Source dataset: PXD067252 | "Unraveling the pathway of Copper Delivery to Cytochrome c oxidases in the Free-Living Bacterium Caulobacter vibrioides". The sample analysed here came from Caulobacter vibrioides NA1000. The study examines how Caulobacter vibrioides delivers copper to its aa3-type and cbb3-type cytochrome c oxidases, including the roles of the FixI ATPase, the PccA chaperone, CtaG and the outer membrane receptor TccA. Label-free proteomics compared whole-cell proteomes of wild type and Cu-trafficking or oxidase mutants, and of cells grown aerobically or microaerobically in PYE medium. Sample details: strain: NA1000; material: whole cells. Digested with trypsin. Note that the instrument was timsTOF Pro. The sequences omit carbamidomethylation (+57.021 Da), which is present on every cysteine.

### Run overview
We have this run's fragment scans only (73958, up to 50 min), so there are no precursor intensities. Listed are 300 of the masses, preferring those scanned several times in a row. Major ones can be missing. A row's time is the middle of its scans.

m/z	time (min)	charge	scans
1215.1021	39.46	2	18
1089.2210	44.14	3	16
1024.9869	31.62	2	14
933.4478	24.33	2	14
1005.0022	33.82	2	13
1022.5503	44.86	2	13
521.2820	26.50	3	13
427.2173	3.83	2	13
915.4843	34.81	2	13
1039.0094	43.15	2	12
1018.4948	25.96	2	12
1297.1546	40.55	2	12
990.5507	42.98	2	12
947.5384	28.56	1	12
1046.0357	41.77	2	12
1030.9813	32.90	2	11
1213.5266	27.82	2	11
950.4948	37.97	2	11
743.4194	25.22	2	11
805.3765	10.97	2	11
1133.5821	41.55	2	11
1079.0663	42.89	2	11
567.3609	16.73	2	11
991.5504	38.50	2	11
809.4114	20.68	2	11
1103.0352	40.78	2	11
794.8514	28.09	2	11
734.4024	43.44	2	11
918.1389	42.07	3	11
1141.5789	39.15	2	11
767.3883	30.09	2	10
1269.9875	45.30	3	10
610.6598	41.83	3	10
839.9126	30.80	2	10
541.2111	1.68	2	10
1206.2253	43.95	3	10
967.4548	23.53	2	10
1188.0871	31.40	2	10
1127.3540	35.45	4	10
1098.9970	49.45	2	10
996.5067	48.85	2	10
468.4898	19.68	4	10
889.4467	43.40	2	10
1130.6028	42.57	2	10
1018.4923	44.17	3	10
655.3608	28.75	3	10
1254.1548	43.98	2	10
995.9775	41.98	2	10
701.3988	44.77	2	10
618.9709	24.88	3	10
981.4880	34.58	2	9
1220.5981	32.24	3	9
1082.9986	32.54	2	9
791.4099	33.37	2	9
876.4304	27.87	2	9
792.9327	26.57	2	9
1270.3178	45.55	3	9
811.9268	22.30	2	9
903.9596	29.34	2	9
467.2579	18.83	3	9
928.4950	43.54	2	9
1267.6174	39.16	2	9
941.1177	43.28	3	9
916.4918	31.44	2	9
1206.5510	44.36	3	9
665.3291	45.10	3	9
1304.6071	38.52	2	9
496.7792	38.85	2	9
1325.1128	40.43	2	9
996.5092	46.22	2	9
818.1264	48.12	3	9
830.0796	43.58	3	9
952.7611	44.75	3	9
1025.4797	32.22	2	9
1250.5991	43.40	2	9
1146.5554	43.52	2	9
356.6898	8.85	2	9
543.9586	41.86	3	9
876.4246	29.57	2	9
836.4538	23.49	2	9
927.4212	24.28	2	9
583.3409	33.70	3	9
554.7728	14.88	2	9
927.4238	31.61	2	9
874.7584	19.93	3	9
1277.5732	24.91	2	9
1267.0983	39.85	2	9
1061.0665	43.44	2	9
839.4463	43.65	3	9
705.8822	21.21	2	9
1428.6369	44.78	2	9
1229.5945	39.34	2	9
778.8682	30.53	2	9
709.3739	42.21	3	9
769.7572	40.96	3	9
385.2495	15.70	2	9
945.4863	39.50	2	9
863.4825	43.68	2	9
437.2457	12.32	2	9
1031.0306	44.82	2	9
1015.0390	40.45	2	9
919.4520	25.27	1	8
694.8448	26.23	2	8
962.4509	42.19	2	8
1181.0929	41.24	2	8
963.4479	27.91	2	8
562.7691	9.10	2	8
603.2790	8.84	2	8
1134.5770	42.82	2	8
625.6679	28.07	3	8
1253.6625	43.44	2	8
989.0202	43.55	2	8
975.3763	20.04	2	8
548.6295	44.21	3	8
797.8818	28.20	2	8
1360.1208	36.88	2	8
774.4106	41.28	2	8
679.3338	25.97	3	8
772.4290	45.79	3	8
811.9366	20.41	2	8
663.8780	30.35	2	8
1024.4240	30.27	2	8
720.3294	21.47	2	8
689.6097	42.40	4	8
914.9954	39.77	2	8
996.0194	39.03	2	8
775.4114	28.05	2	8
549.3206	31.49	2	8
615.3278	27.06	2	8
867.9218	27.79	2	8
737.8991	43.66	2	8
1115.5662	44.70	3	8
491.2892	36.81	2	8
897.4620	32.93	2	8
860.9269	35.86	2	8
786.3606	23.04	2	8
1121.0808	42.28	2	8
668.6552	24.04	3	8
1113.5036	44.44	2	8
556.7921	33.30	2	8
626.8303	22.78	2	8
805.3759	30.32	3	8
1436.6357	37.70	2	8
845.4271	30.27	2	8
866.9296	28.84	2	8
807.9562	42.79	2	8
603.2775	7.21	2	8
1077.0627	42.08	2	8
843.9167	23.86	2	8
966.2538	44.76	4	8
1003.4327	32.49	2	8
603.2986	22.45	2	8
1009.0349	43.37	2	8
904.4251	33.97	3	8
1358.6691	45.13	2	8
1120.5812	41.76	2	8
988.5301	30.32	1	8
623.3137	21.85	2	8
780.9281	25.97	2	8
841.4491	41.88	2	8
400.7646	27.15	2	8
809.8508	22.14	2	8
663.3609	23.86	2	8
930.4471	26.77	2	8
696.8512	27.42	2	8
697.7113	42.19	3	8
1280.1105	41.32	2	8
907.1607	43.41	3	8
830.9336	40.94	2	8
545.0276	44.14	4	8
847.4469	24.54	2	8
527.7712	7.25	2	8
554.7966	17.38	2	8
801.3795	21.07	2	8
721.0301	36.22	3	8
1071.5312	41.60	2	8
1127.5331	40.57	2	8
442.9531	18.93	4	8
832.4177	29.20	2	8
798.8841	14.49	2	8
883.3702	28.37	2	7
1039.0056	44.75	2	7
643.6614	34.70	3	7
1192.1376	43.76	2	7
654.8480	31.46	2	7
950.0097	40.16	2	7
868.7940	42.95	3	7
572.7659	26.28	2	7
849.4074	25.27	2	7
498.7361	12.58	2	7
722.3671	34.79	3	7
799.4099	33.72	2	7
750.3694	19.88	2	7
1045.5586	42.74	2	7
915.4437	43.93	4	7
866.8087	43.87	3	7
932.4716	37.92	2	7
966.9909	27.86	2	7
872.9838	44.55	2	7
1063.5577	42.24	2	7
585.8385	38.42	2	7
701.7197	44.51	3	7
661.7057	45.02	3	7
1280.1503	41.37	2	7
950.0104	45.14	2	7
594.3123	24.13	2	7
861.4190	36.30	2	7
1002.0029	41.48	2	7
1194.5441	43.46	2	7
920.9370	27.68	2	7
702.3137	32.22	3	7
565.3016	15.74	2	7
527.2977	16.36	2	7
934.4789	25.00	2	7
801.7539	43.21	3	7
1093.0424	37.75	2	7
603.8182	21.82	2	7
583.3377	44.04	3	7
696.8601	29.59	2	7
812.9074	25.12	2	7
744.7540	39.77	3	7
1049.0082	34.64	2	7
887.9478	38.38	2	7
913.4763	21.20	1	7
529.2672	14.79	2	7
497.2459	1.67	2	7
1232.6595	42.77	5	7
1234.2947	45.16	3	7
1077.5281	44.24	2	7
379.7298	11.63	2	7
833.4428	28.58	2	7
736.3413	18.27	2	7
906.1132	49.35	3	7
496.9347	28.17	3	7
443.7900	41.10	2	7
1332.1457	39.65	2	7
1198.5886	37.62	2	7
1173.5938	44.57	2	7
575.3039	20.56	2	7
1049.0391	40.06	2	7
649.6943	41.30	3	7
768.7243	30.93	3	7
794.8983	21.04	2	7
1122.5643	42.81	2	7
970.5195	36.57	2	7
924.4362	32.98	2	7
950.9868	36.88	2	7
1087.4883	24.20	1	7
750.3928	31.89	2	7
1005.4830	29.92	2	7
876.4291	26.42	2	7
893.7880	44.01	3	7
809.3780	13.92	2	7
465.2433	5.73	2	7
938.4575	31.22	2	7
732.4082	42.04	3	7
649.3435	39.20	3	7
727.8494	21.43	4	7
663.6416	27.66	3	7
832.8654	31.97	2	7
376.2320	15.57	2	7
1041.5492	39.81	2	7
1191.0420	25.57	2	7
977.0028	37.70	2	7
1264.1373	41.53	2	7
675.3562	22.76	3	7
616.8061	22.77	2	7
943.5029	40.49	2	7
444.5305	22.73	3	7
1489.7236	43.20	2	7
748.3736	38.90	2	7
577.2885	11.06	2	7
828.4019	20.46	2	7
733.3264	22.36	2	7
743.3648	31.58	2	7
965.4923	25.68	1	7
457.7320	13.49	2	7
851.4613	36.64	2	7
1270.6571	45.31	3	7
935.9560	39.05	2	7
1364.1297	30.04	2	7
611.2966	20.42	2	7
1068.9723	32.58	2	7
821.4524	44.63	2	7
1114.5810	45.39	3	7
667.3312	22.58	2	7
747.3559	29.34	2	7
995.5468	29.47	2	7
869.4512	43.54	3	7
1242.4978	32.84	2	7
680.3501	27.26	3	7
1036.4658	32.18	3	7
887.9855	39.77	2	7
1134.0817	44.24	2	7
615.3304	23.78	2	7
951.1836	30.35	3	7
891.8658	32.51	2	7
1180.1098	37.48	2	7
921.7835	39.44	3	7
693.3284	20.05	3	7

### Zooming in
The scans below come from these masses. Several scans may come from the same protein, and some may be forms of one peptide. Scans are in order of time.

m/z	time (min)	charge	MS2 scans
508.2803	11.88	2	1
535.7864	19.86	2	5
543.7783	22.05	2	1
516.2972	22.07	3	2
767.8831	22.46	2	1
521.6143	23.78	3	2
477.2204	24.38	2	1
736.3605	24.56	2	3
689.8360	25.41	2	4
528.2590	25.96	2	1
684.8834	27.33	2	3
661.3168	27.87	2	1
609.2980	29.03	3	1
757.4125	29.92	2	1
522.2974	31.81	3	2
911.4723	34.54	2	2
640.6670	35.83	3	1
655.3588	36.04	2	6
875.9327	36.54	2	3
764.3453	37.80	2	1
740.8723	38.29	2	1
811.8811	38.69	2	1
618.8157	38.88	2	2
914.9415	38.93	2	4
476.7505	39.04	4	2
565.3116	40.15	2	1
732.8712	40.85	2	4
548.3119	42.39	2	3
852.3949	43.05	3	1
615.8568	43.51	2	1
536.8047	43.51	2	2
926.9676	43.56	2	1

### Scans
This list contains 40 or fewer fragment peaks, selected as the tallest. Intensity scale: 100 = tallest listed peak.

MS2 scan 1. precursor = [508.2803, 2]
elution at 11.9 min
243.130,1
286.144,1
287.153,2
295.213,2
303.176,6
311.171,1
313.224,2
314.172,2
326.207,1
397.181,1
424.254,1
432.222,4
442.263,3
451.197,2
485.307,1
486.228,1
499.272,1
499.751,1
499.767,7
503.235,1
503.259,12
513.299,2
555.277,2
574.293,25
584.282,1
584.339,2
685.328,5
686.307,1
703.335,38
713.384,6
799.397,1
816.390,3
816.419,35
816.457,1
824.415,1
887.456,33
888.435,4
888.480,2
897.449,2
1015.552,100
Proposed sequence: KAIEAAEQR (secure)
Source protein: Uncharacterized protein (CCNA_00375, A0A0H3C6P2)
Fragment ions: 243.130 -> y_4-H2O^2; 295.213 -> b_3-H2O; 303.176 -> y_2; 313.224 -> b_3; 314.172 -> internal-AIE; 424.254 -> b_4-H2O; 432.222 -> y_3; 442.263 -> b_4; 485.307 -> a_5; 486.228 -> y_4-NH3; 499.272 -> precursor-H2O^2; 499.767 -> precursor-NH3^2; 503.259 -> y_4; 513.299 -> b_5; 574.293 -> y_5; 584.339 -> b_6; 685.328 -> y_6-H2O; 686.307 -> y_6-NH3; 703.335 -> y_6; 713.384 -> b_7; 799.397 -> y_7-NH3; 816.419 -> y_7; 824.415 -> b_8-NH3; 887.456 -> y_8; 1015.552 -> precursor

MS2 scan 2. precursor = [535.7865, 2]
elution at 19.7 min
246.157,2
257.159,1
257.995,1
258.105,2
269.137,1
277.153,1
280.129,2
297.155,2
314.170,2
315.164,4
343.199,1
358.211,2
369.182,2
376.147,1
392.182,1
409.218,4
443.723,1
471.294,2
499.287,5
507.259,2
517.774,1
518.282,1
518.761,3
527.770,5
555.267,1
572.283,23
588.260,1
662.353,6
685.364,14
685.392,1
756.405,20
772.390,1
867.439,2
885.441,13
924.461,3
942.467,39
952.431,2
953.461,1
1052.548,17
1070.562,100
Proposed sequence: KGEALYYAR (secure)
Source protein: Holdfast attachment protein (hfaE, A0A0H3C9U6)
Fragment ions: 246.157 -> y_2; 277.153 -> internal-LY; 297.155 -> b_3-H2O; 314.170 -> internal-EAL; 315.164 -> b_3; 369.182 -> b_4-NH3; 409.218 -> y_3; 471.294 -> a_5; 499.287 -> b_5; 555.267 -> y_4-NH3; 572.283 -> y_4; 662.353 -> b_6; 685.364 -> y_5; 756.405 -> y_6; 867.439 -> y_7-H2O; 885.441 -> y_7; 924.461 -> y_8-H2O; 942.467 -> y_8; 1070.562 -> precursor

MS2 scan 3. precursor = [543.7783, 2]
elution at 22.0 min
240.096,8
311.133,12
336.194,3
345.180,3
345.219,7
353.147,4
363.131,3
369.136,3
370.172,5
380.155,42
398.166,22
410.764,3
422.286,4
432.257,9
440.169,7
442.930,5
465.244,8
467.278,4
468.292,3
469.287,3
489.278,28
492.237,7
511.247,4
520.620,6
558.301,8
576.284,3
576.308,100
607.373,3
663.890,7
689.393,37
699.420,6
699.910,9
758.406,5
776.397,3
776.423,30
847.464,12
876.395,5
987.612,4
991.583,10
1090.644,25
Proposed sequence: (pyro)-EQASLSGSIGR (favoured)
Source protein: Membrane fusion protein (MFP) family protein (rsaE, A0A0H3C6E1), if the peptide is right
Fragment ions: 240.096 -> b_2; 311.133 -> b_3; 336.194 -> y_7-H2O^2; 345.219 -> y_3; 370.172 -> a_4; 380.155 -> b_4-H2O; 398.166 -> b_4; 432.257 -> y_4; 489.278 -> y_5; 511.247 -> b_5; 558.301 -> y_6-H2O; 576.308 -> y_6; 689.393 -> y_7; 758.406 -> y_8-H2O; 776.423 -> y_8; 847.464 -> y_9

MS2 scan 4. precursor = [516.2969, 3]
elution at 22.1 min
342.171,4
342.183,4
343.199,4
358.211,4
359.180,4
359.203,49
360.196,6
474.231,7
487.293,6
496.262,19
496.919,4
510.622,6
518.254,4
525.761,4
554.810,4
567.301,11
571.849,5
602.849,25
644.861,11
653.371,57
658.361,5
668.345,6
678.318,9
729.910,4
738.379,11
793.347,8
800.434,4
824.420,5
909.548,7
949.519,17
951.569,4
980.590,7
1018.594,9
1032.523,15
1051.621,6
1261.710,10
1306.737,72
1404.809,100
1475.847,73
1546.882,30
Proposed sequence: AAVTVRPLATAHPSR (secure)
Source protein: LysR-family transcriptional regulator (CCNA_03811, A0A0H3CCL0)
Fragment ions: 343.199 -> b_4; 359.203 -> y_3; 496.262 -> y_4; 510.622 -> precursor-NH3^3; 567.301 -> y_5; 602.849 -> y_11^2; 644.861 -> y_12-NH3^2; 653.371 -> y_12^2; 668.345 -> y_6; 729.910 -> y_14-NH3^2; 949.519 -> y_9; 980.590 -> b_10; 1051.621 -> b_11; 1404.809 -> y_13; 1475.847 -> y_14; 1546.882 -> precursor

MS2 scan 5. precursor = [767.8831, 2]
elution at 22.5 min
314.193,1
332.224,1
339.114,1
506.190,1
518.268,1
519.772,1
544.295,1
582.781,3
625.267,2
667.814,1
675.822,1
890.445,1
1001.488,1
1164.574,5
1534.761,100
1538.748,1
Proposed sequence: AIADEQAQFTERR (probable)
Source protein: Membrane fusion protein (MFP) family protein (rsaE, A0A0H3C6E1)
Fragment ions: 314.193 -> y_2-NH3; 518.268 -> y_8^2; 582.781 -> y_9^2; 675.822 -> y_11^2; 890.445 -> y_7-NH3; 1164.574 -> y_9; 1534.761 -> precursor

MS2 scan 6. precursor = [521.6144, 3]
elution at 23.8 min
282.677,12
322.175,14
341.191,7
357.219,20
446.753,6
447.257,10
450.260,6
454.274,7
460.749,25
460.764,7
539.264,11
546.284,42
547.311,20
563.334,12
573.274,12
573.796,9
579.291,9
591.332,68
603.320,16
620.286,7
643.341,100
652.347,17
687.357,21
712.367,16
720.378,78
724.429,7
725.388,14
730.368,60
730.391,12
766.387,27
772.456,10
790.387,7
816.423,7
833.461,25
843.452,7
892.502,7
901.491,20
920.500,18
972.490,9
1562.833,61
Proposed sequence: LSRPHELSPELER (secure)
Source protein: Oligoendopeptidase F (CCNA_03422, A0A0H3CEW3)
Fragment ions: 322.175 -> y_5^2; 341.191 -> internal-SRP; 357.219 -> b_3; 454.274 -> b_4; 460.749 -> b_8^2; 546.284 -> y_4; 563.334 -> a_5; 573.796 -> b_10^2; 591.332 -> b_5; 643.341 -> y_5; 712.367 -> y_6-H2O; 720.378 -> b_6; 725.388 -> y_12^2; 730.368 -> y_6; 816.423 -> b_7-NH3; 833.461 -> b_7; 843.452 -> y_7; 920.500 -> b_8; 972.490 -> y_8

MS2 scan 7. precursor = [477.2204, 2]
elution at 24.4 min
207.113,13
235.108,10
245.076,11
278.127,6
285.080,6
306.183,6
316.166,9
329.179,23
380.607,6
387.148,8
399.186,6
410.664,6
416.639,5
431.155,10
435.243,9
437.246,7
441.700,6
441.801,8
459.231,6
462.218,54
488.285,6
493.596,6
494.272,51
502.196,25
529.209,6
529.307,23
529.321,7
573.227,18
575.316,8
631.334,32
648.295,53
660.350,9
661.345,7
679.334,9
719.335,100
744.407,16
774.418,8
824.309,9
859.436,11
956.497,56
Proposed sequence: AYAWDEAK (secure)
Source protein: Oligoendopeptidase F (CCNA_03422, A0A0H3CEW3)
Fragment ions: 207.113 -> a_2; 235.108 -> b_2; 329.179 -> y_3-H2O; 431.155 -> internal-WDE; 441.700 -> y_7^2; 462.218 -> y_4; 648.295 -> y_5; 719.335 -> y_6

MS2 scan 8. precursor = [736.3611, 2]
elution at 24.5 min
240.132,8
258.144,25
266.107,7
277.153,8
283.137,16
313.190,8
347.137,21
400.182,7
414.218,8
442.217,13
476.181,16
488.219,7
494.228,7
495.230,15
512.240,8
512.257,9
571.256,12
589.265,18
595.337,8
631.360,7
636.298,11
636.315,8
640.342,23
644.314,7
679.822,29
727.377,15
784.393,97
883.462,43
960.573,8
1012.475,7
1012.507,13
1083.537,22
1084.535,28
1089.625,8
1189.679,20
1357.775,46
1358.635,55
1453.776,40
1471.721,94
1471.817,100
Proposed sequence: LSGMAEVGSGGLHEK (secure)
Source protein: Type I restriction-modification system restriction subunit (CCNA_00659, A0A0H3C5A5)
Fragment ions: 240.132 -> b_3-H2O; 258.144 -> b_3; 347.137 -> internal-SGMA; 442.217 -> b_5-H2O; 571.256 -> b_6-H2O; 589.265 -> b_6; 636.298 -> y_13^2; 640.342 -> y_6; 679.822 -> y_14^2; 727.377 -> y_7; 784.393 -> y_8; 883.462 -> y_9; 1012.507 -> y_10; 1083.537 -> y_11; 1084.535 -> y_11 isotope; 1358.635 -> y_14; 1471.721 -> precursor
Looks chimeric with: NPATGATIEIAASKK, 2+, precursor 736.41. Ions: 283.137 -> b_3; 960.573 -> y_9; 1189.679 -> y_12; 1357.775 -> y_14

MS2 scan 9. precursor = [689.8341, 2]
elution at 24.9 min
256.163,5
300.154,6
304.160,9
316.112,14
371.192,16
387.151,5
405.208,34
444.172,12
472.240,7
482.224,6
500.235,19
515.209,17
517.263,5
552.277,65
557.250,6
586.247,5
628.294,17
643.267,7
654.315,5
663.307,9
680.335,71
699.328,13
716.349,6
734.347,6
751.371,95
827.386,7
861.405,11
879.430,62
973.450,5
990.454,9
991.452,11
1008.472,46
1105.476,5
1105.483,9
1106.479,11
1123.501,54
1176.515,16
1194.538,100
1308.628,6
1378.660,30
Proposed sequence: AIADEQAQFTER (secure)
Source protein: Membrane fusion protein (MFP) family protein (rsaE, A0A0H3C6E1)
Fragment ions: 256.163 -> b_3; 300.154 -> internal-IAD; 304.160 -> y_2; 316.112 -> internal-ADE; 371.192 -> b_4; 405.208 -> y_3; 444.172 -> internal-ADEQ; 472.240 -> a_5; 482.224 -> b_5-H2O; 500.235 -> b_5; 552.277 -> y_4; 628.294 -> b_6; 654.315 -> y_11^2; 663.307 -> y_5-NH3; 680.335 -> y_5; 699.328 -> b_7; 734.347 -> y_6-NH3; 751.371 -> y_6; 827.386 -> b_8; 879.430 -> y_7; 990.454 -> y_8-H2O; 991.452 -> y_8-NH3; 1008.472 -> y_8; 1105.483 -> y_9-H2O; 1106.479 -> y_9-NH3; 1123.501 -> y_9; 1176.515 -> y_10-H2O; 1194.538 -> y_10; 1378.660 -> precursor

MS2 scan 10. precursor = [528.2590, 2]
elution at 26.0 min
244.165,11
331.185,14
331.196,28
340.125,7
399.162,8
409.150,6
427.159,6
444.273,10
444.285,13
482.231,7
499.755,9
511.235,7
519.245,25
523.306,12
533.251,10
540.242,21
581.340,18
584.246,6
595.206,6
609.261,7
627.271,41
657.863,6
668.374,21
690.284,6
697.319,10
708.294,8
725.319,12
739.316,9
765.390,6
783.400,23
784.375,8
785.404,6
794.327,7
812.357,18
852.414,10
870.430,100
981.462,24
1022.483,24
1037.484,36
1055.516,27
Proposed sequence: not identified

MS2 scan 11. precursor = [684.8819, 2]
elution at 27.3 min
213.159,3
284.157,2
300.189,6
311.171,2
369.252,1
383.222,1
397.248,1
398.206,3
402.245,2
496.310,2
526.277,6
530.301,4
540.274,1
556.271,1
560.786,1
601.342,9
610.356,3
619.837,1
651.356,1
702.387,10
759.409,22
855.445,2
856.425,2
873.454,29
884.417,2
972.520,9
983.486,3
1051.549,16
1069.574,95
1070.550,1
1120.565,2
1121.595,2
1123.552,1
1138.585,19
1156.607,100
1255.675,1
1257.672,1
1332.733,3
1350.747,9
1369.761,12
Proposed sequence: IVSPVNGTAQNLR (secure)
Source protein: Membrane fusion protein (MFP) family protein (rsaE, A0A0H3C6E1)
Fragment ions: 213.159 -> b_2; 300.189 -> b_3; 311.171 -> internal-PVN; 369.252 -> a_4; 397.248 -> b_4; 402.245 -> y_3; 496.310 -> b_5; 526.277 -> y_10-H2O^2; 530.301 -> y_4; 540.274 -> internal-PVNGTA; 601.342 -> y_5; 610.356 -> b_6; 619.837 -> y_12-NH3^2; 702.387 -> y_6; 759.409 -> y_7; 855.445 -> y_8-H2O; 856.425 -> y_8-NH3; 873.454 -> y_8; 972.520 -> y_9; 1051.549 -> y_10-H2O; 1069.574 -> y_10; 1138.585 -> y_11-H2O; 1156.607 -> y_11; 1255.675 -> y_12

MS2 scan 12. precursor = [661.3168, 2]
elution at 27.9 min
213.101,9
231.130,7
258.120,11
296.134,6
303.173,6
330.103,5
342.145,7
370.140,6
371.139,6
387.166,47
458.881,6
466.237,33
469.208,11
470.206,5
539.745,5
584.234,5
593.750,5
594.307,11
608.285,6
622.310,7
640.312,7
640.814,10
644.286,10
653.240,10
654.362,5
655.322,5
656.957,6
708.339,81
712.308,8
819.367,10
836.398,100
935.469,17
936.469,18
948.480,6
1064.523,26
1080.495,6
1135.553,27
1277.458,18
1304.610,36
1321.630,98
Proposed sequence: WAEVQNQYQR (secure)
Source protein: LemA protein (CCNA_03568, A0A0H3CDF3)
Fragment ions: 258.120 -> b_2; 303.173 -> y_2; 387.166 -> b_3; 466.237 -> y_3; 594.307 -> y_4; 708.339 -> y_5; 819.367 -> y_6-NH3; 836.398 -> y_6; 935.469 -> y_7; 936.469 -> y_7 isotope; 1064.523 -> y_8; 1135.553 -> y_9; 1321.630 -> precursor

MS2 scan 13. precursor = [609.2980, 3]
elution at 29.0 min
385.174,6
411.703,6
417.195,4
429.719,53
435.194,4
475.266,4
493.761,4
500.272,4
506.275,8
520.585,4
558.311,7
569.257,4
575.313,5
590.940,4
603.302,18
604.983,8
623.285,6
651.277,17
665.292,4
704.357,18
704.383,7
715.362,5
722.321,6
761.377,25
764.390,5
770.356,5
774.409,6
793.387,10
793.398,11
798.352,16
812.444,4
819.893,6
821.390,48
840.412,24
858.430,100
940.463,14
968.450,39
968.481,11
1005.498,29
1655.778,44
Proposed sequence: AVANDHGGVFPGTEEGLR (probable)
Source protein: Adenine DNA glycosylase (CCNA_00381, A0A0H3C6P6)
Fragment ions: 385.174 -> internal-PGTE; 429.719 -> y_8^2; 603.302 -> y_5; 665.292 -> b_7; 704.357 -> y_6; 722.321 -> b_8; 761.377 -> y_7; 793.398 -> a_9; 821.390 -> b_9; 840.412 -> y_8-H2O; 858.430 -> y_8; 940.463 -> a_10; 968.450 -> b_10; 1005.498 -> y_9; 1655.778 -> y_16

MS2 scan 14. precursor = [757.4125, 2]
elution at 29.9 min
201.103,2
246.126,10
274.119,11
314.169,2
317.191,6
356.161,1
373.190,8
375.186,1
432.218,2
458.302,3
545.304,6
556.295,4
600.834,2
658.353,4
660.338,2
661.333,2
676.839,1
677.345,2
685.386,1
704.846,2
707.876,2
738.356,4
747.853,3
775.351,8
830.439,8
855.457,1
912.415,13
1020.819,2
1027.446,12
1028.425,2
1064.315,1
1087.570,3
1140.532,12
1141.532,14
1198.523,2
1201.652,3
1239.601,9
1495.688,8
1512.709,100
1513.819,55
Proposed sequence: VVDLEKGEADVAIR (probable)
Source protein: PBP2-family ligand-binding transcriptional regulator (CCNA_02647, A0A0H3CB49)
Fragment ions: 314.169 -> b_3; 458.302 -> y_4; 556.295 -> b_5; 600.834 -> y_11^2; 658.353 -> y_12^2; 707.876 -> y_13^2; 830.439 -> y_8; 1087.570 -> y_10; 1513.819 -> precursor
Looks chimeric with: CLVLDHDDLDAAR, 2+, precursor 756.86. Ions: 274.119 -> b_2; 317.191 -> y_3; 373.190 -> b_3; 432.218 -> y_4; 545.304 -> y_5; 738.356 -> b_6; 775.351 -> y_7; 912.415 -> y_8; 1027.446 -> y_9

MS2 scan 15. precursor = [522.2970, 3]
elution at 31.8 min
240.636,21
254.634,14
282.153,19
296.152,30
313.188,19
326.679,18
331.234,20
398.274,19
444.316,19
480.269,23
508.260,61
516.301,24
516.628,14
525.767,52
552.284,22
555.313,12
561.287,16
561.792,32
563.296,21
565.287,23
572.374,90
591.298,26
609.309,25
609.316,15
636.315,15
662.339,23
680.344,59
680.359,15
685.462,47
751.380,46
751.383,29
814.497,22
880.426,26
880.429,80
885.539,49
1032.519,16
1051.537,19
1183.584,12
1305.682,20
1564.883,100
Proposed sequence: VRDHTAAELGALALK (secure)
Source protein: Glycerophosphoryl diester phosphodiesterase (CCNA_02240, A0A0H3C9X0)
Fragment ions: 254.634 -> b_4^2; 296.152 -> b_5-H2O^2; 313.188 -> internal-GALA; 331.234 -> y_3; 444.316 -> y_4; 480.269 -> a_4; 508.260 -> b_4; 516.301 -> precursor-H2O^3; 516.628 -> precursor-NH3^3; 525.767 -> b_10^2; 552.284 -> b_11-H2O^2; 561.287 -> b_11^2; 572.374 -> y_6; 591.298 -> b_5-H2O; 609.309 -> b_5; 609.316 -> b_12-NH3^2; 662.339 -> b_6-H2O; 680.344 -> b_6; 685.462 -> y_7; 751.383 -> b_7; 814.497 -> y_8; 880.426 -> b_8; 885.539 -> y_9; 1032.519 -> b_10-H2O; 1305.682 -> b_13; 1564.883 -> precursor

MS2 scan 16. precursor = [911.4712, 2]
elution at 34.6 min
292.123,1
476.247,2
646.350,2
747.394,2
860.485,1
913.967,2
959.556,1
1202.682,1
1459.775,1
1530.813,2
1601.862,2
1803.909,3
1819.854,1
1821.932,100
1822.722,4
Proposed sequence: GYAAQEKDVLTAVTEAR (probable)
Source protein: LemA protein (CCNA_03568, A0A0H3CDF3)
Fragment ions: 476.247 -> y_4; 646.350 -> y_6; 747.394 -> y_7; 860.485 -> y_8; 959.556 -> y_9; 1202.682 -> y_11; 1459.775 -> y_13; 1530.813 -> y_14; 1601.862 -> y_15; 1821.932 -> precursor

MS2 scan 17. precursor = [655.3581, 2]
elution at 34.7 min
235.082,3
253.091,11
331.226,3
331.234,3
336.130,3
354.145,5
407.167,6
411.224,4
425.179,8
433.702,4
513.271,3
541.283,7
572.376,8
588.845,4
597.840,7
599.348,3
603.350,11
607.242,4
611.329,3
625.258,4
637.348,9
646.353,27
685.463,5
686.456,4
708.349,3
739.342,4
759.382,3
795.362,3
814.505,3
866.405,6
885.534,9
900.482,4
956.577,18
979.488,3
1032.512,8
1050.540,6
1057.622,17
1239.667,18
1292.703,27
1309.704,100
Compared with scan 15, this peptide measures about 255.17 Da lighter. The peaks in common include that scan's y_3, y_6, y_7, y_8 and y_9. Shifted by that mass, divided by the ion's charge: scan 15's b_4 to 253.091 (b_2 here), b_5 to 354.145 (b_3 here), b_6 to 425.179 (b_4 here), b_8 to 625.258 (b_6 here), b_11^2 to 433.702 (b_9^2 here).
Proposed sequence: DHTAAELGALALK (secure)
Source protein: Glycerophosphoryl diester phosphodiesterase (CCNA_02240, A0A0H3C9X0)
Fragment ions: 235.082 -> b_2-H2O; 253.091 -> b_2; 331.234 -> y_3; 336.130 -> b_3-H2O; 354.145 -> b_3; 407.167 -> b_4-H2O; 425.179 -> b_4; 433.702 -> b_9^2; 572.376 -> y_6; 588.845 -> y_12-H2O^2; 597.840 -> y_12^2; 607.242 -> b_6-H2O; 625.258 -> b_6; 646.353 -> precursor-H2O^2; 685.463 -> y_7; 795.362 -> b_8; 814.505 -> y_8; 866.405 -> b_9; 885.534 -> y_9; 956.577 -> y_10; 979.488 -> b_10; 1032.512 -> b_11-H2O; 1050.540 -> b_11; 1057.622 -> y_11; 1309.704 -> precursor

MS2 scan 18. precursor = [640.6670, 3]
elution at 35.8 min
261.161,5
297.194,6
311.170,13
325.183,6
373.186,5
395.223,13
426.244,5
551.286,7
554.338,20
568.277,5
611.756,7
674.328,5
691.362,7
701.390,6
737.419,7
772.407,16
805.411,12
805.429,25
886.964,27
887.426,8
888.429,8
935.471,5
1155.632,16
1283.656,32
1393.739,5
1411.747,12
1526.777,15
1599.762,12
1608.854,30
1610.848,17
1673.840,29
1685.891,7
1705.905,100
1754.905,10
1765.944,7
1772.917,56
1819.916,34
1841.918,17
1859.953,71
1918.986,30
Proposed sequence: VFFDKPWIDAM(ox)PRPGK (secure)
Source protein: Oligoendopeptidase F (CCNA_03422, A0A0H3CEW3)
Fragment ions: 554.338 -> y_5; 772.407 -> y_7; 887.426 -> y_8; 888.429 -> y_8 isotope; 1283.656 -> y_11; 1393.739 -> y_12-H2O; 1411.747 -> y_12; 1526.777 -> y_13; 1673.840 -> y_14
Looks chimeric with: AAAPGGLPEPHHLYITFK, 3+, precursor 640.34. Ions: 311.170 -> b_4; 1155.632 -> y_9; 1608.854 -> y_14; 1705.905 -> y_15

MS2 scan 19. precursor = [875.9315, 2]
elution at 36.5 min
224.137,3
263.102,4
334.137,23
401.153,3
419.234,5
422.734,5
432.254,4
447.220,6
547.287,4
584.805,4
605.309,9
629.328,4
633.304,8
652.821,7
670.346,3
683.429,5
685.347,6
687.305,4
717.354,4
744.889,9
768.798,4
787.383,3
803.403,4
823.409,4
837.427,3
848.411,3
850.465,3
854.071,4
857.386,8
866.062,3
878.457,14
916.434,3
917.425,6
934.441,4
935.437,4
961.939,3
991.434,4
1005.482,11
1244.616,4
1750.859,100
Proposed sequence: FDALWLASYHDERK (secure)
Source protein: Hypoxanthine-guanine phosphoribosyltransferase (CCNA_02297, A0A0H3CA25)
Fragment ions: 263.102 -> b_2; 334.137 -> b_3; 432.254 -> y_3; 447.220 -> b_4; 547.287 -> y_4; 605.309 -> a_5; 633.304 -> b_5; 652.821 -> y_10^2; 744.889 -> y_12^2; 916.434 -> y_7-H2O; 917.425 -> y_7-NH3; 934.441 -> y_7; 935.437 -> y_7 isotope; 1005.482 -> y_8; 1750.859 -> precursor

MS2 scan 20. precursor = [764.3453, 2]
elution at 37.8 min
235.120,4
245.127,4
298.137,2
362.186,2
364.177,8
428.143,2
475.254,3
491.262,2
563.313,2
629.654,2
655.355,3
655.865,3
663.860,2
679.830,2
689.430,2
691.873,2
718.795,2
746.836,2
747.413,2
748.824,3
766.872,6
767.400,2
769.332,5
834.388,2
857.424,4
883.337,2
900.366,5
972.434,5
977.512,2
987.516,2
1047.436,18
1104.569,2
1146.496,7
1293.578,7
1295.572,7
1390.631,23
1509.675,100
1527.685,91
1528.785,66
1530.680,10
Proposed sequence: HPFVFMNYMGER (secure)
Source protein: Oligoendopeptidase F (CCNA_03422, A0A0H3CEW3)
Fragment ions: 235.120 -> b_2; 364.177 -> b_3-H2O; 769.332 -> y_6; 883.337 -> y_7-NH3; 900.366 -> y_7; 1047.436 -> y_8; 1146.496 -> y_9; 1293.578 -> y_10; 1390.631 -> y_11; 1527.685 -> precursor

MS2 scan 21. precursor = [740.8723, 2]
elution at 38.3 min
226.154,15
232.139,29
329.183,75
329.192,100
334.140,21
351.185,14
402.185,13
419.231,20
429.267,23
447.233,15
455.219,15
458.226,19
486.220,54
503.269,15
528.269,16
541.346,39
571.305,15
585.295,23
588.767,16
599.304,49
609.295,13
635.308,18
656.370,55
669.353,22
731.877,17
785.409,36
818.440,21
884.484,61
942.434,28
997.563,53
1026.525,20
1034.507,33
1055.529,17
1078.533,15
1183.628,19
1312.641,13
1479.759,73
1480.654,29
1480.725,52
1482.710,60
Proposed sequence: SM(ox)VLESFQDLAPK (probable)
Source protein: Oligoendopeptidase F (CCNA_03422, A0A0H3CEW3)
Fragment ions: 226.154 -> y_2-H2O; 334.140 -> b_3; 419.231 -> a_4; 447.233 -> b_4; 599.304 -> b_6-CH4SO; 731.877 -> precursor-H2O^2; 818.440 -> y_7; 1034.507 -> y_9; 1480.725 -> precursor

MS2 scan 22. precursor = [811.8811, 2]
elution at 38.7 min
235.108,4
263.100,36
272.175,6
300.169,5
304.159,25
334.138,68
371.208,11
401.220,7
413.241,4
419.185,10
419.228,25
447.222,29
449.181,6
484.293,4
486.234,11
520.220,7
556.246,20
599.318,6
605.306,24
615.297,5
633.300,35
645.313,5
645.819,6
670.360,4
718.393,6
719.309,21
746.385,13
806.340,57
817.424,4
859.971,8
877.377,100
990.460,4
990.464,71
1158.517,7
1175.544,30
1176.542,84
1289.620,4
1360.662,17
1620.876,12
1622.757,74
Against scan 19, this peptide measures about 128.10 Da lighter. Shared peaks include that scan's b_2, b_3, b_4 and b_5. Moved by the same mass: scan 19's y_3 to 304.159 (y_2 here), y_4 to 419.185 (y_3 here), y_7 to 806.340 (y_6 here), y_8 to 877.377 (y_7 here).
Proposed sequence: FDALWLASYHDER (secure)
Source protein: Hypoxanthine-guanine phosphoribosyltransferase (CCNA_02297, A0A0H3CA25)
Fragment ions: 235.108 -> a_2; 263.100 -> b_2; 272.175 -> internal-LW-CO; 300.169 -> internal-LW; 304.159 -> y_2; 334.138 -> b_3; 371.208 -> internal-ALW; 419.185 -> y_3; 419.228 -> a_4; 447.222 -> b_4; 484.293 -> internal-ALWL; 486.234 -> internal-DALW; 556.246 -> y_4; 605.306 -> a_5; 615.297 -> b_5-H2O; 633.300 -> b_5; 645.313 -> y_10^2; 645.819 -> y_10^2 isotope; 718.393 -> a_6; 719.309 -> y_5; 746.385 -> b_6; 806.340 -> y_6; 817.424 -> b_7; 877.377 -> y_7; 990.464 -> y_8; 1158.517 -> y_9-H2O; 1176.542 -> y_9; 1289.620 -> y_10; 1360.662 -> y_11; 1622.757 -> precursor

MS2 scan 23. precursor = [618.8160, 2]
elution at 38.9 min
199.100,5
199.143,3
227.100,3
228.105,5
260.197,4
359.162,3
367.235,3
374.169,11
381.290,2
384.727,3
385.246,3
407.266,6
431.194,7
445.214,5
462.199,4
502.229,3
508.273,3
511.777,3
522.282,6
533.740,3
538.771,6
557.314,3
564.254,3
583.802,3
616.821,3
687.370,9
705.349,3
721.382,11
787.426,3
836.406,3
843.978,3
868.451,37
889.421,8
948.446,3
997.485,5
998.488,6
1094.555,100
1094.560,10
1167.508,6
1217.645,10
Proposed sequence: AAPEFGAADFLK (secure)
Source protein: Biotin synthesis protein bioC (bioC, A0A0H3C6I4)
Fragment ions: 227.100 -> internal-PE; 260.197 -> y_2; 374.169 -> internal-PEF; 407.266 -> y_3; 502.229 -> internal-PEFGA; 522.282 -> y_4; 538.771 -> y_10-H2O^2; 721.382 -> y_7; 868.451 -> y_8; 997.485 -> y_9; 998.488 -> y_9 isotope; 1094.555 -> y_10

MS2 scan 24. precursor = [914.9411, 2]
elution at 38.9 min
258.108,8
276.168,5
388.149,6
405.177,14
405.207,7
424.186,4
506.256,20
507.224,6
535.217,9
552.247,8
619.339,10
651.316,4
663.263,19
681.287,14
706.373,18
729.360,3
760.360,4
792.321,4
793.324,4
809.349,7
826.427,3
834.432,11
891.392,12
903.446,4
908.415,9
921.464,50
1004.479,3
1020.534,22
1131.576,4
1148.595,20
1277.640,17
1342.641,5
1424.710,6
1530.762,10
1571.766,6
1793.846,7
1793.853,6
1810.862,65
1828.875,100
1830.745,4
Proposed sequence: QEFFEQVSQSITETR (secure)
Source protein: Membrane fusion protein (MFP) family protein (rsaE, A0A0H3C6E1)
Fragment ions: 258.108 -> b_2; 276.168 -> y_2; 388.149 -> b_3-NH3; 405.177 -> b_3; 405.207 -> y_3; 424.186 -> internal-EFF; 506.256 -> y_4; 535.217 -> b_4-NH3; 552.247 -> b_4; 619.339 -> y_5; 681.287 -> b_5; 706.373 -> y_6; 792.321 -> b_6-NH3; 809.349 -> b_6; 834.432 -> y_7; 891.392 -> b_7-NH3; 903.446 -> y_8-H2O; 908.415 -> b_7; 921.464 -> y_8; 1020.534 -> y_9; 1131.576 -> y_10-NH3; 1148.595 -> y_10; 1277.640 -> y_11; 1424.710 -> y_12; 1571.766 -> y_13; 1828.875 -> precursor

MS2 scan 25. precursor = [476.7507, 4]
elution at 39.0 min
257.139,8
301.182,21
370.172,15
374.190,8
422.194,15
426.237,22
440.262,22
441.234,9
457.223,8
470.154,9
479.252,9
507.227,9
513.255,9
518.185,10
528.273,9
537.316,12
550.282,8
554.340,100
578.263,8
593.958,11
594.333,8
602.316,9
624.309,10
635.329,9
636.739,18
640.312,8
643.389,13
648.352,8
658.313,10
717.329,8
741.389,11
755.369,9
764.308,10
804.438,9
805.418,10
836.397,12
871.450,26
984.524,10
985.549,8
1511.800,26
Proposed sequence: VFFDKPWIDAMPRPGK (probable)
Source protein: Oligoendopeptidase F (CCNA_03422, A0A0H3CEW3)
Fragment ions: 301.182 -> y_3; 440.262 -> y_4-NH3; 537.316 -> y_5-NH3; 554.340 -> y_5; 602.316 -> y_15^3; 635.329 -> precursor^3; 871.450 -> y_8; 984.524 -> y_9

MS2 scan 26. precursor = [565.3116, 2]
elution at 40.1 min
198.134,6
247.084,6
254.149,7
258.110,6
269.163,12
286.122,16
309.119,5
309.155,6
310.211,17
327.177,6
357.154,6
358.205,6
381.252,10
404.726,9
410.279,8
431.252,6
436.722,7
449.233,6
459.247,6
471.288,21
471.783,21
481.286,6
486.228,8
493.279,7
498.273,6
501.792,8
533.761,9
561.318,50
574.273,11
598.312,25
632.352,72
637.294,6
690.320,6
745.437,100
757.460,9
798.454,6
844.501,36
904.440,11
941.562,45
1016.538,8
Proposed sequence: GMPVIAWTVR (secure)
Source protein: Glycerophosphoryl diester phosphodiesterase (CCNA_02240, A0A0H3C9X0)
Fragment ions: 286.122 -> b_3; 310.211 -> internal-PVI; 358.205 -> y_3-NH3; 381.252 -> internal-PVIA; 471.288 -> y_8^2; 498.273 -> b_5; 561.318 -> y_4; 632.352 -> y_5; 745.437 -> y_6; 844.501 -> y_7; 941.562 -> y_8

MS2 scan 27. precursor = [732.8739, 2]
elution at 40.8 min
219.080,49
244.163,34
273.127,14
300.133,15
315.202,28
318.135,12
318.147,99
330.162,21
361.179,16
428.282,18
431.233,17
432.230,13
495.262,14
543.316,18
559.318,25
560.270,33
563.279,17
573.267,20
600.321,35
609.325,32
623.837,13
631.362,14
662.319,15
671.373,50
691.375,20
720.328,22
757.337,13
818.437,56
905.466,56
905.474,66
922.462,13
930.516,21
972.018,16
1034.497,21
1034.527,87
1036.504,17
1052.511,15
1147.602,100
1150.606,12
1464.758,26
Compared with scan 21, the neutral mass is about 16.00 Da lighter. Recurring here: scan 21's y_7 and y_9. Moved by the same mass: that scan's b_3 to 318.147, b_4 to 431.233.
Proposed sequence: SMVLESFQDLAPK (secure)
Source protein: Oligoendopeptidase F (CCNA_03422, A0A0H3CEW3)
Fragment ions: 219.080 -> b_2; 244.163 -> y_2; 300.133 -> b_3-H2O; 315.202 -> y_3; 318.147 -> b_3; 428.282 -> y_4; 431.233 -> b_4; 543.316 -> y_5; 560.270 -> b_5; 623.837 -> y_11^2; 671.373 -> y_6; 818.437 -> y_7; 905.474 -> y_8; 1034.527 -> y_9; 1147.602 -> y_10

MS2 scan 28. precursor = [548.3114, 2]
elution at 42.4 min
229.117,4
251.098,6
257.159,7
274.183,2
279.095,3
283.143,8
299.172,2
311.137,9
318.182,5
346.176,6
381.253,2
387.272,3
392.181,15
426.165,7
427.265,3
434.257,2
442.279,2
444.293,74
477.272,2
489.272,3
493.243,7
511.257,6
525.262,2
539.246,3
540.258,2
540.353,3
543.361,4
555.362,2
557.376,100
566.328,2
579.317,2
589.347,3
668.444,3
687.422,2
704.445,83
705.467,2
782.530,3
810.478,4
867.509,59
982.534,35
Proposed sequence: LDYFLGIVR (secure)
Source protein: Membrane fusion protein (MFP) family protein (rsaE, A0A0H3C6E1)
Fragment ions: 229.117 -> b_2; 257.159 -> y_2-NH3; 279.095 -> internal-DY; 283.143 -> internal-YF-CO; 311.137 -> internal-YF; 318.182 -> internal-FLG; 387.272 -> y_3; 392.181 -> b_3; 426.165 -> internal-DYF; 427.265 -> y_4-NH3; 434.257 -> y_7^2; 444.293 -> y_4; 511.257 -> a_4; 539.246 -> b_4; 540.353 -> y_5-NH3; 557.376 -> y_5; 687.422 -> y_6-NH3; 704.445 -> y_6; 867.509 -> y_7; 982.534 -> y_8

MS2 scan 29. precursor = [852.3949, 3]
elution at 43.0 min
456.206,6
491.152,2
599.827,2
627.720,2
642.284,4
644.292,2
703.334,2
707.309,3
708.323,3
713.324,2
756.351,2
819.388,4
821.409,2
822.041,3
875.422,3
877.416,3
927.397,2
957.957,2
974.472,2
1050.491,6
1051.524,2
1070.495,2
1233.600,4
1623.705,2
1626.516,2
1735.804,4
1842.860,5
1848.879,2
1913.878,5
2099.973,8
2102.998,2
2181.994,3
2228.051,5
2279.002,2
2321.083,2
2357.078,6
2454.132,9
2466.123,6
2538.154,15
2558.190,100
Proposed sequence: TPEQWAAIQAHCDNLIFEGFHA (secure)
Source protein: Glycerophosphoryl diester phosphodiesterase (CCNA_02240, A0A0H3C9X0)
Fragment ions: 456.206 -> b_4; 642.284 -> b_5; 707.309 -> y_6; 713.324 -> b_6; 877.416 -> y_15-H2O^2; 1050.491 -> y_18^2; 1233.600 -> b_11; 1735.804 -> b_15; 1842.860 -> y_16; 1848.879 -> b_16; 1913.878 -> y_17; 2099.973 -> y_18; 2181.994 -> b_19; 2228.051 -> y_19; 2357.078 -> y_20; 2454.132 -> y_21; 2466.123 -> b_21

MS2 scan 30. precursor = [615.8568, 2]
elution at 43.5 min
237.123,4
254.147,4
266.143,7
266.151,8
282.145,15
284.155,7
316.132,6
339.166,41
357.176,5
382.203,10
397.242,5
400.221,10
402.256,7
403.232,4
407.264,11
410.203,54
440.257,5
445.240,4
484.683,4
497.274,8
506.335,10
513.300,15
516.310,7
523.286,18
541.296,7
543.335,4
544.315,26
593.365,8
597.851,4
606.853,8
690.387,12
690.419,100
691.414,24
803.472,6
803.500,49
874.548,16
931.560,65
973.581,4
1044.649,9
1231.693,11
Proposed sequence: EGLGALPSVFLK (secure)
Source protein: Adenine DNA glycosylase (CCNA_00381, A0A0H3C6P6)
Fragment ions: 282.145 -> b_3-H2O; 339.166 -> b_4-H2O; 357.176 -> b_4; 397.242 -> internal-LPSV; 402.256 -> y_7^2; 407.264 -> y_3; 410.203 -> b_5-H2O; 506.335 -> y_4; 513.300 -> a_6; 523.286 -> b_6-H2O; 541.296 -> b_6; 544.315 -> internal-PSVFL; 593.365 -> y_5; 606.853 -> precursor-H2O^2; 690.419 -> y_6; 803.500 -> y_7; 874.548 -> y_8; 931.560 -> y_9; 1044.649 -> y_10

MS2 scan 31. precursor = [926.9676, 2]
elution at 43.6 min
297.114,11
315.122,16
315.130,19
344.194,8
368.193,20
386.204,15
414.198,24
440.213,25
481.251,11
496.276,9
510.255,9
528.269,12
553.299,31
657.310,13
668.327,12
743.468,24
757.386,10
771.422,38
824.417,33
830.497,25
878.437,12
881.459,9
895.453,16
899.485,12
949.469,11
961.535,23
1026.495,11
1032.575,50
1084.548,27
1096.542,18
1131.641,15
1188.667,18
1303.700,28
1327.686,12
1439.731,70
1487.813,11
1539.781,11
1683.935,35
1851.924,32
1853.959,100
Proposed sequence: EQGVPFVFATGYGDLPR (probable)
Source protein: Response regulator receiver domain protein (CCNA_00666, A0A0H3C5Z8)
Fragment ions: 315.130 -> b_3; 386.204 -> a_4; 414.198 -> b_4; 757.386 -> b_7; 878.437 -> y_8; 949.469 -> y_9; 1096.542 -> y_10; 1439.731 -> y_13

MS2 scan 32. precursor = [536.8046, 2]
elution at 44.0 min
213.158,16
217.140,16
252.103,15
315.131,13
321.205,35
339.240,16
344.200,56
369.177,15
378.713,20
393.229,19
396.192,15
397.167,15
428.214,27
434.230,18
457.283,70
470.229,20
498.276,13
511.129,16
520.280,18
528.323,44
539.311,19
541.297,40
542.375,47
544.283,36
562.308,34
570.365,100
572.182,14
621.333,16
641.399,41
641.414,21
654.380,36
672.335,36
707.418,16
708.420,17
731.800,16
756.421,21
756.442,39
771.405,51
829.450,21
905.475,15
Proposed sequence: unknown

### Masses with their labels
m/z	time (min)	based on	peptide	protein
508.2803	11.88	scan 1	KAIEAAEQR	Uncharacterized protein (A0A0H3C6P2)
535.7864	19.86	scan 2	KGEALYYAR	hfaE
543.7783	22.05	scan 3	(pyro)-EQASLSGSIGR (uncertain)	rsaE, if the peptide is right
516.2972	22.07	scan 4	AAVTVRPLATAHPSR	LysR-family transcriptional regulator (A0A0H3CCL0)
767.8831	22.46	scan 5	AIADEQAQFTERR	rsaE
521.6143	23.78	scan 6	LSRPHELSPELER	Oligoendopeptidase F (A0A0H3CEW3)
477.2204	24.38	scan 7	AYAWDEAK	Oligoendopeptidase F (A0A0H3CEW3)
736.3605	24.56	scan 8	LSGMAEVGSGGLHEK	Type I restriction-modification system restriction subunit (A0A0H3C5A5)
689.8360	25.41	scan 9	AIADEQAQFTER	rsaE
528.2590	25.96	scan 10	unlabelled	-
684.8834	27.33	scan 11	IVSPVNGTAQNLR	rsaE
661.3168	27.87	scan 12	WAEVQNQYQR	LemA protein (A0A0H3CDF3)
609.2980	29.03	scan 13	AVANDHGGVFPGTEEGLR	Adenine DNA glycosylase (A0A0H3C6P6)
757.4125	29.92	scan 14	VVDLEKGEADVAIR	PBP2-family ligand-binding transcriptional regulator (A0A0H3CB49)
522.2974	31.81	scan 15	VRDHTAAELGALALK	Glycerophosphoryl diester phosphodiesterase (A0A0H3C9X0)
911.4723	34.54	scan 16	GYAAQEKDVLTAVTEAR	LemA protein (A0A0H3CDF3)
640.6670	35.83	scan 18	VFFDKPWIDAM(ox)PRPGK	Oligoendopeptidase F (A0A0H3CEW3)
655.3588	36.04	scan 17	DHTAAELGALALK	Glycerophosphoryl diester phosphodiesterase (A0A0H3C9X0)
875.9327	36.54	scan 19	FDALWLASYHDERK	Hypoxanthine-guanine phosphoribosyltransferase (A0A0H3CA25)
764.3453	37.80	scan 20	HPFVFMNYMGER	Oligoendopeptidase F (A0A0H3CEW3)
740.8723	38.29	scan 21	SM(ox)VLESFQDLAPK	Oligoendopeptidase F (A0A0H3CEW3)
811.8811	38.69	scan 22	FDALWLASYHDER	Hypoxanthine-guanine phosphoribosyltransferase (A0A0H3CA25)
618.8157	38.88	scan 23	AAPEFGAADFLK	bioC
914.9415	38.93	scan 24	QEFFEQVSQSITETR	rsaE
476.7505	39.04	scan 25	VFFDKPWIDAMPRPGK	Oligoendopeptidase F (A0A0H3CEW3)
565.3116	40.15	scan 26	GMPVIAWTVR	Glycerophosphoryl diester phosphodiesterase (A0A0H3C9X0)
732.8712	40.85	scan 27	SMVLESFQDLAPK	Oligoendopeptidase F (A0A0H3CEW3)
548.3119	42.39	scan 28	LDYFLGIVR	rsaE
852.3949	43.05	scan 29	TPEQWAAIQAHCDNLIFEGFHA	Glycerophosphoryl diester phosphodiesterase (A0A0H3C9X0)
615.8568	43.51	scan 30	EGLGALPSVFLK	Adenine DNA glycosylase (A0A0H3C6P6)
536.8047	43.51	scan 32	unlabelled	-
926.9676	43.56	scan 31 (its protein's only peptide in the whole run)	EQGVPFVFATGYGDLPR	Response regulator receiver domain protein (A0A0H3C5Z8) (rests on one peptide)

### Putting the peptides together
- Scans 5, 9, 11, 24 and 28: 5 peptides of Membrane fusion protein (MFP) family protein (rsaE, A0A0H3C6E1). These scans cover residues 141-153, 252-266, 288-300 and 378-386 of its 436 residues. Scan 3 may belong here too.
- Scans 6, 7, 18, 20, 21, 25 and 27: 5 peptides of Oligoendopeptidase F (CCNA_03422, A0A0H3CEW3). These scans cover residues 151-163, 315-335, 342-357 and 371-382 of its 596 residues.
- Scans 12 and 16: 2 peptides of LemA protein (CCNA_03568, A0A0H3CDF3). These scans cover residues 45-54 and 68-84 of its 216 residues.
- Scans 13 and 30: 2 peptides of Adenine DNA glycosylase (CCNA_00381, A0A0H3C6P6). These scans cover residues 104-121 and 329-340 of its 349 residues.
- Scans 15, 17, 26 and 29: 4 peptides of Glycerophosphoryl diester phosphodiesterase (CCNA_02240, A0A0H3C9X0). These scans cover residues 83-97 and 226-257 of its 257 residues.
- Scans 19 and 22: 2 peptides of Hypoxanthine-guanine phosphoribosyltransferase (CCNA_02297, A0A0H3CA25). These scans cover residues 81-94 of its 193 residues.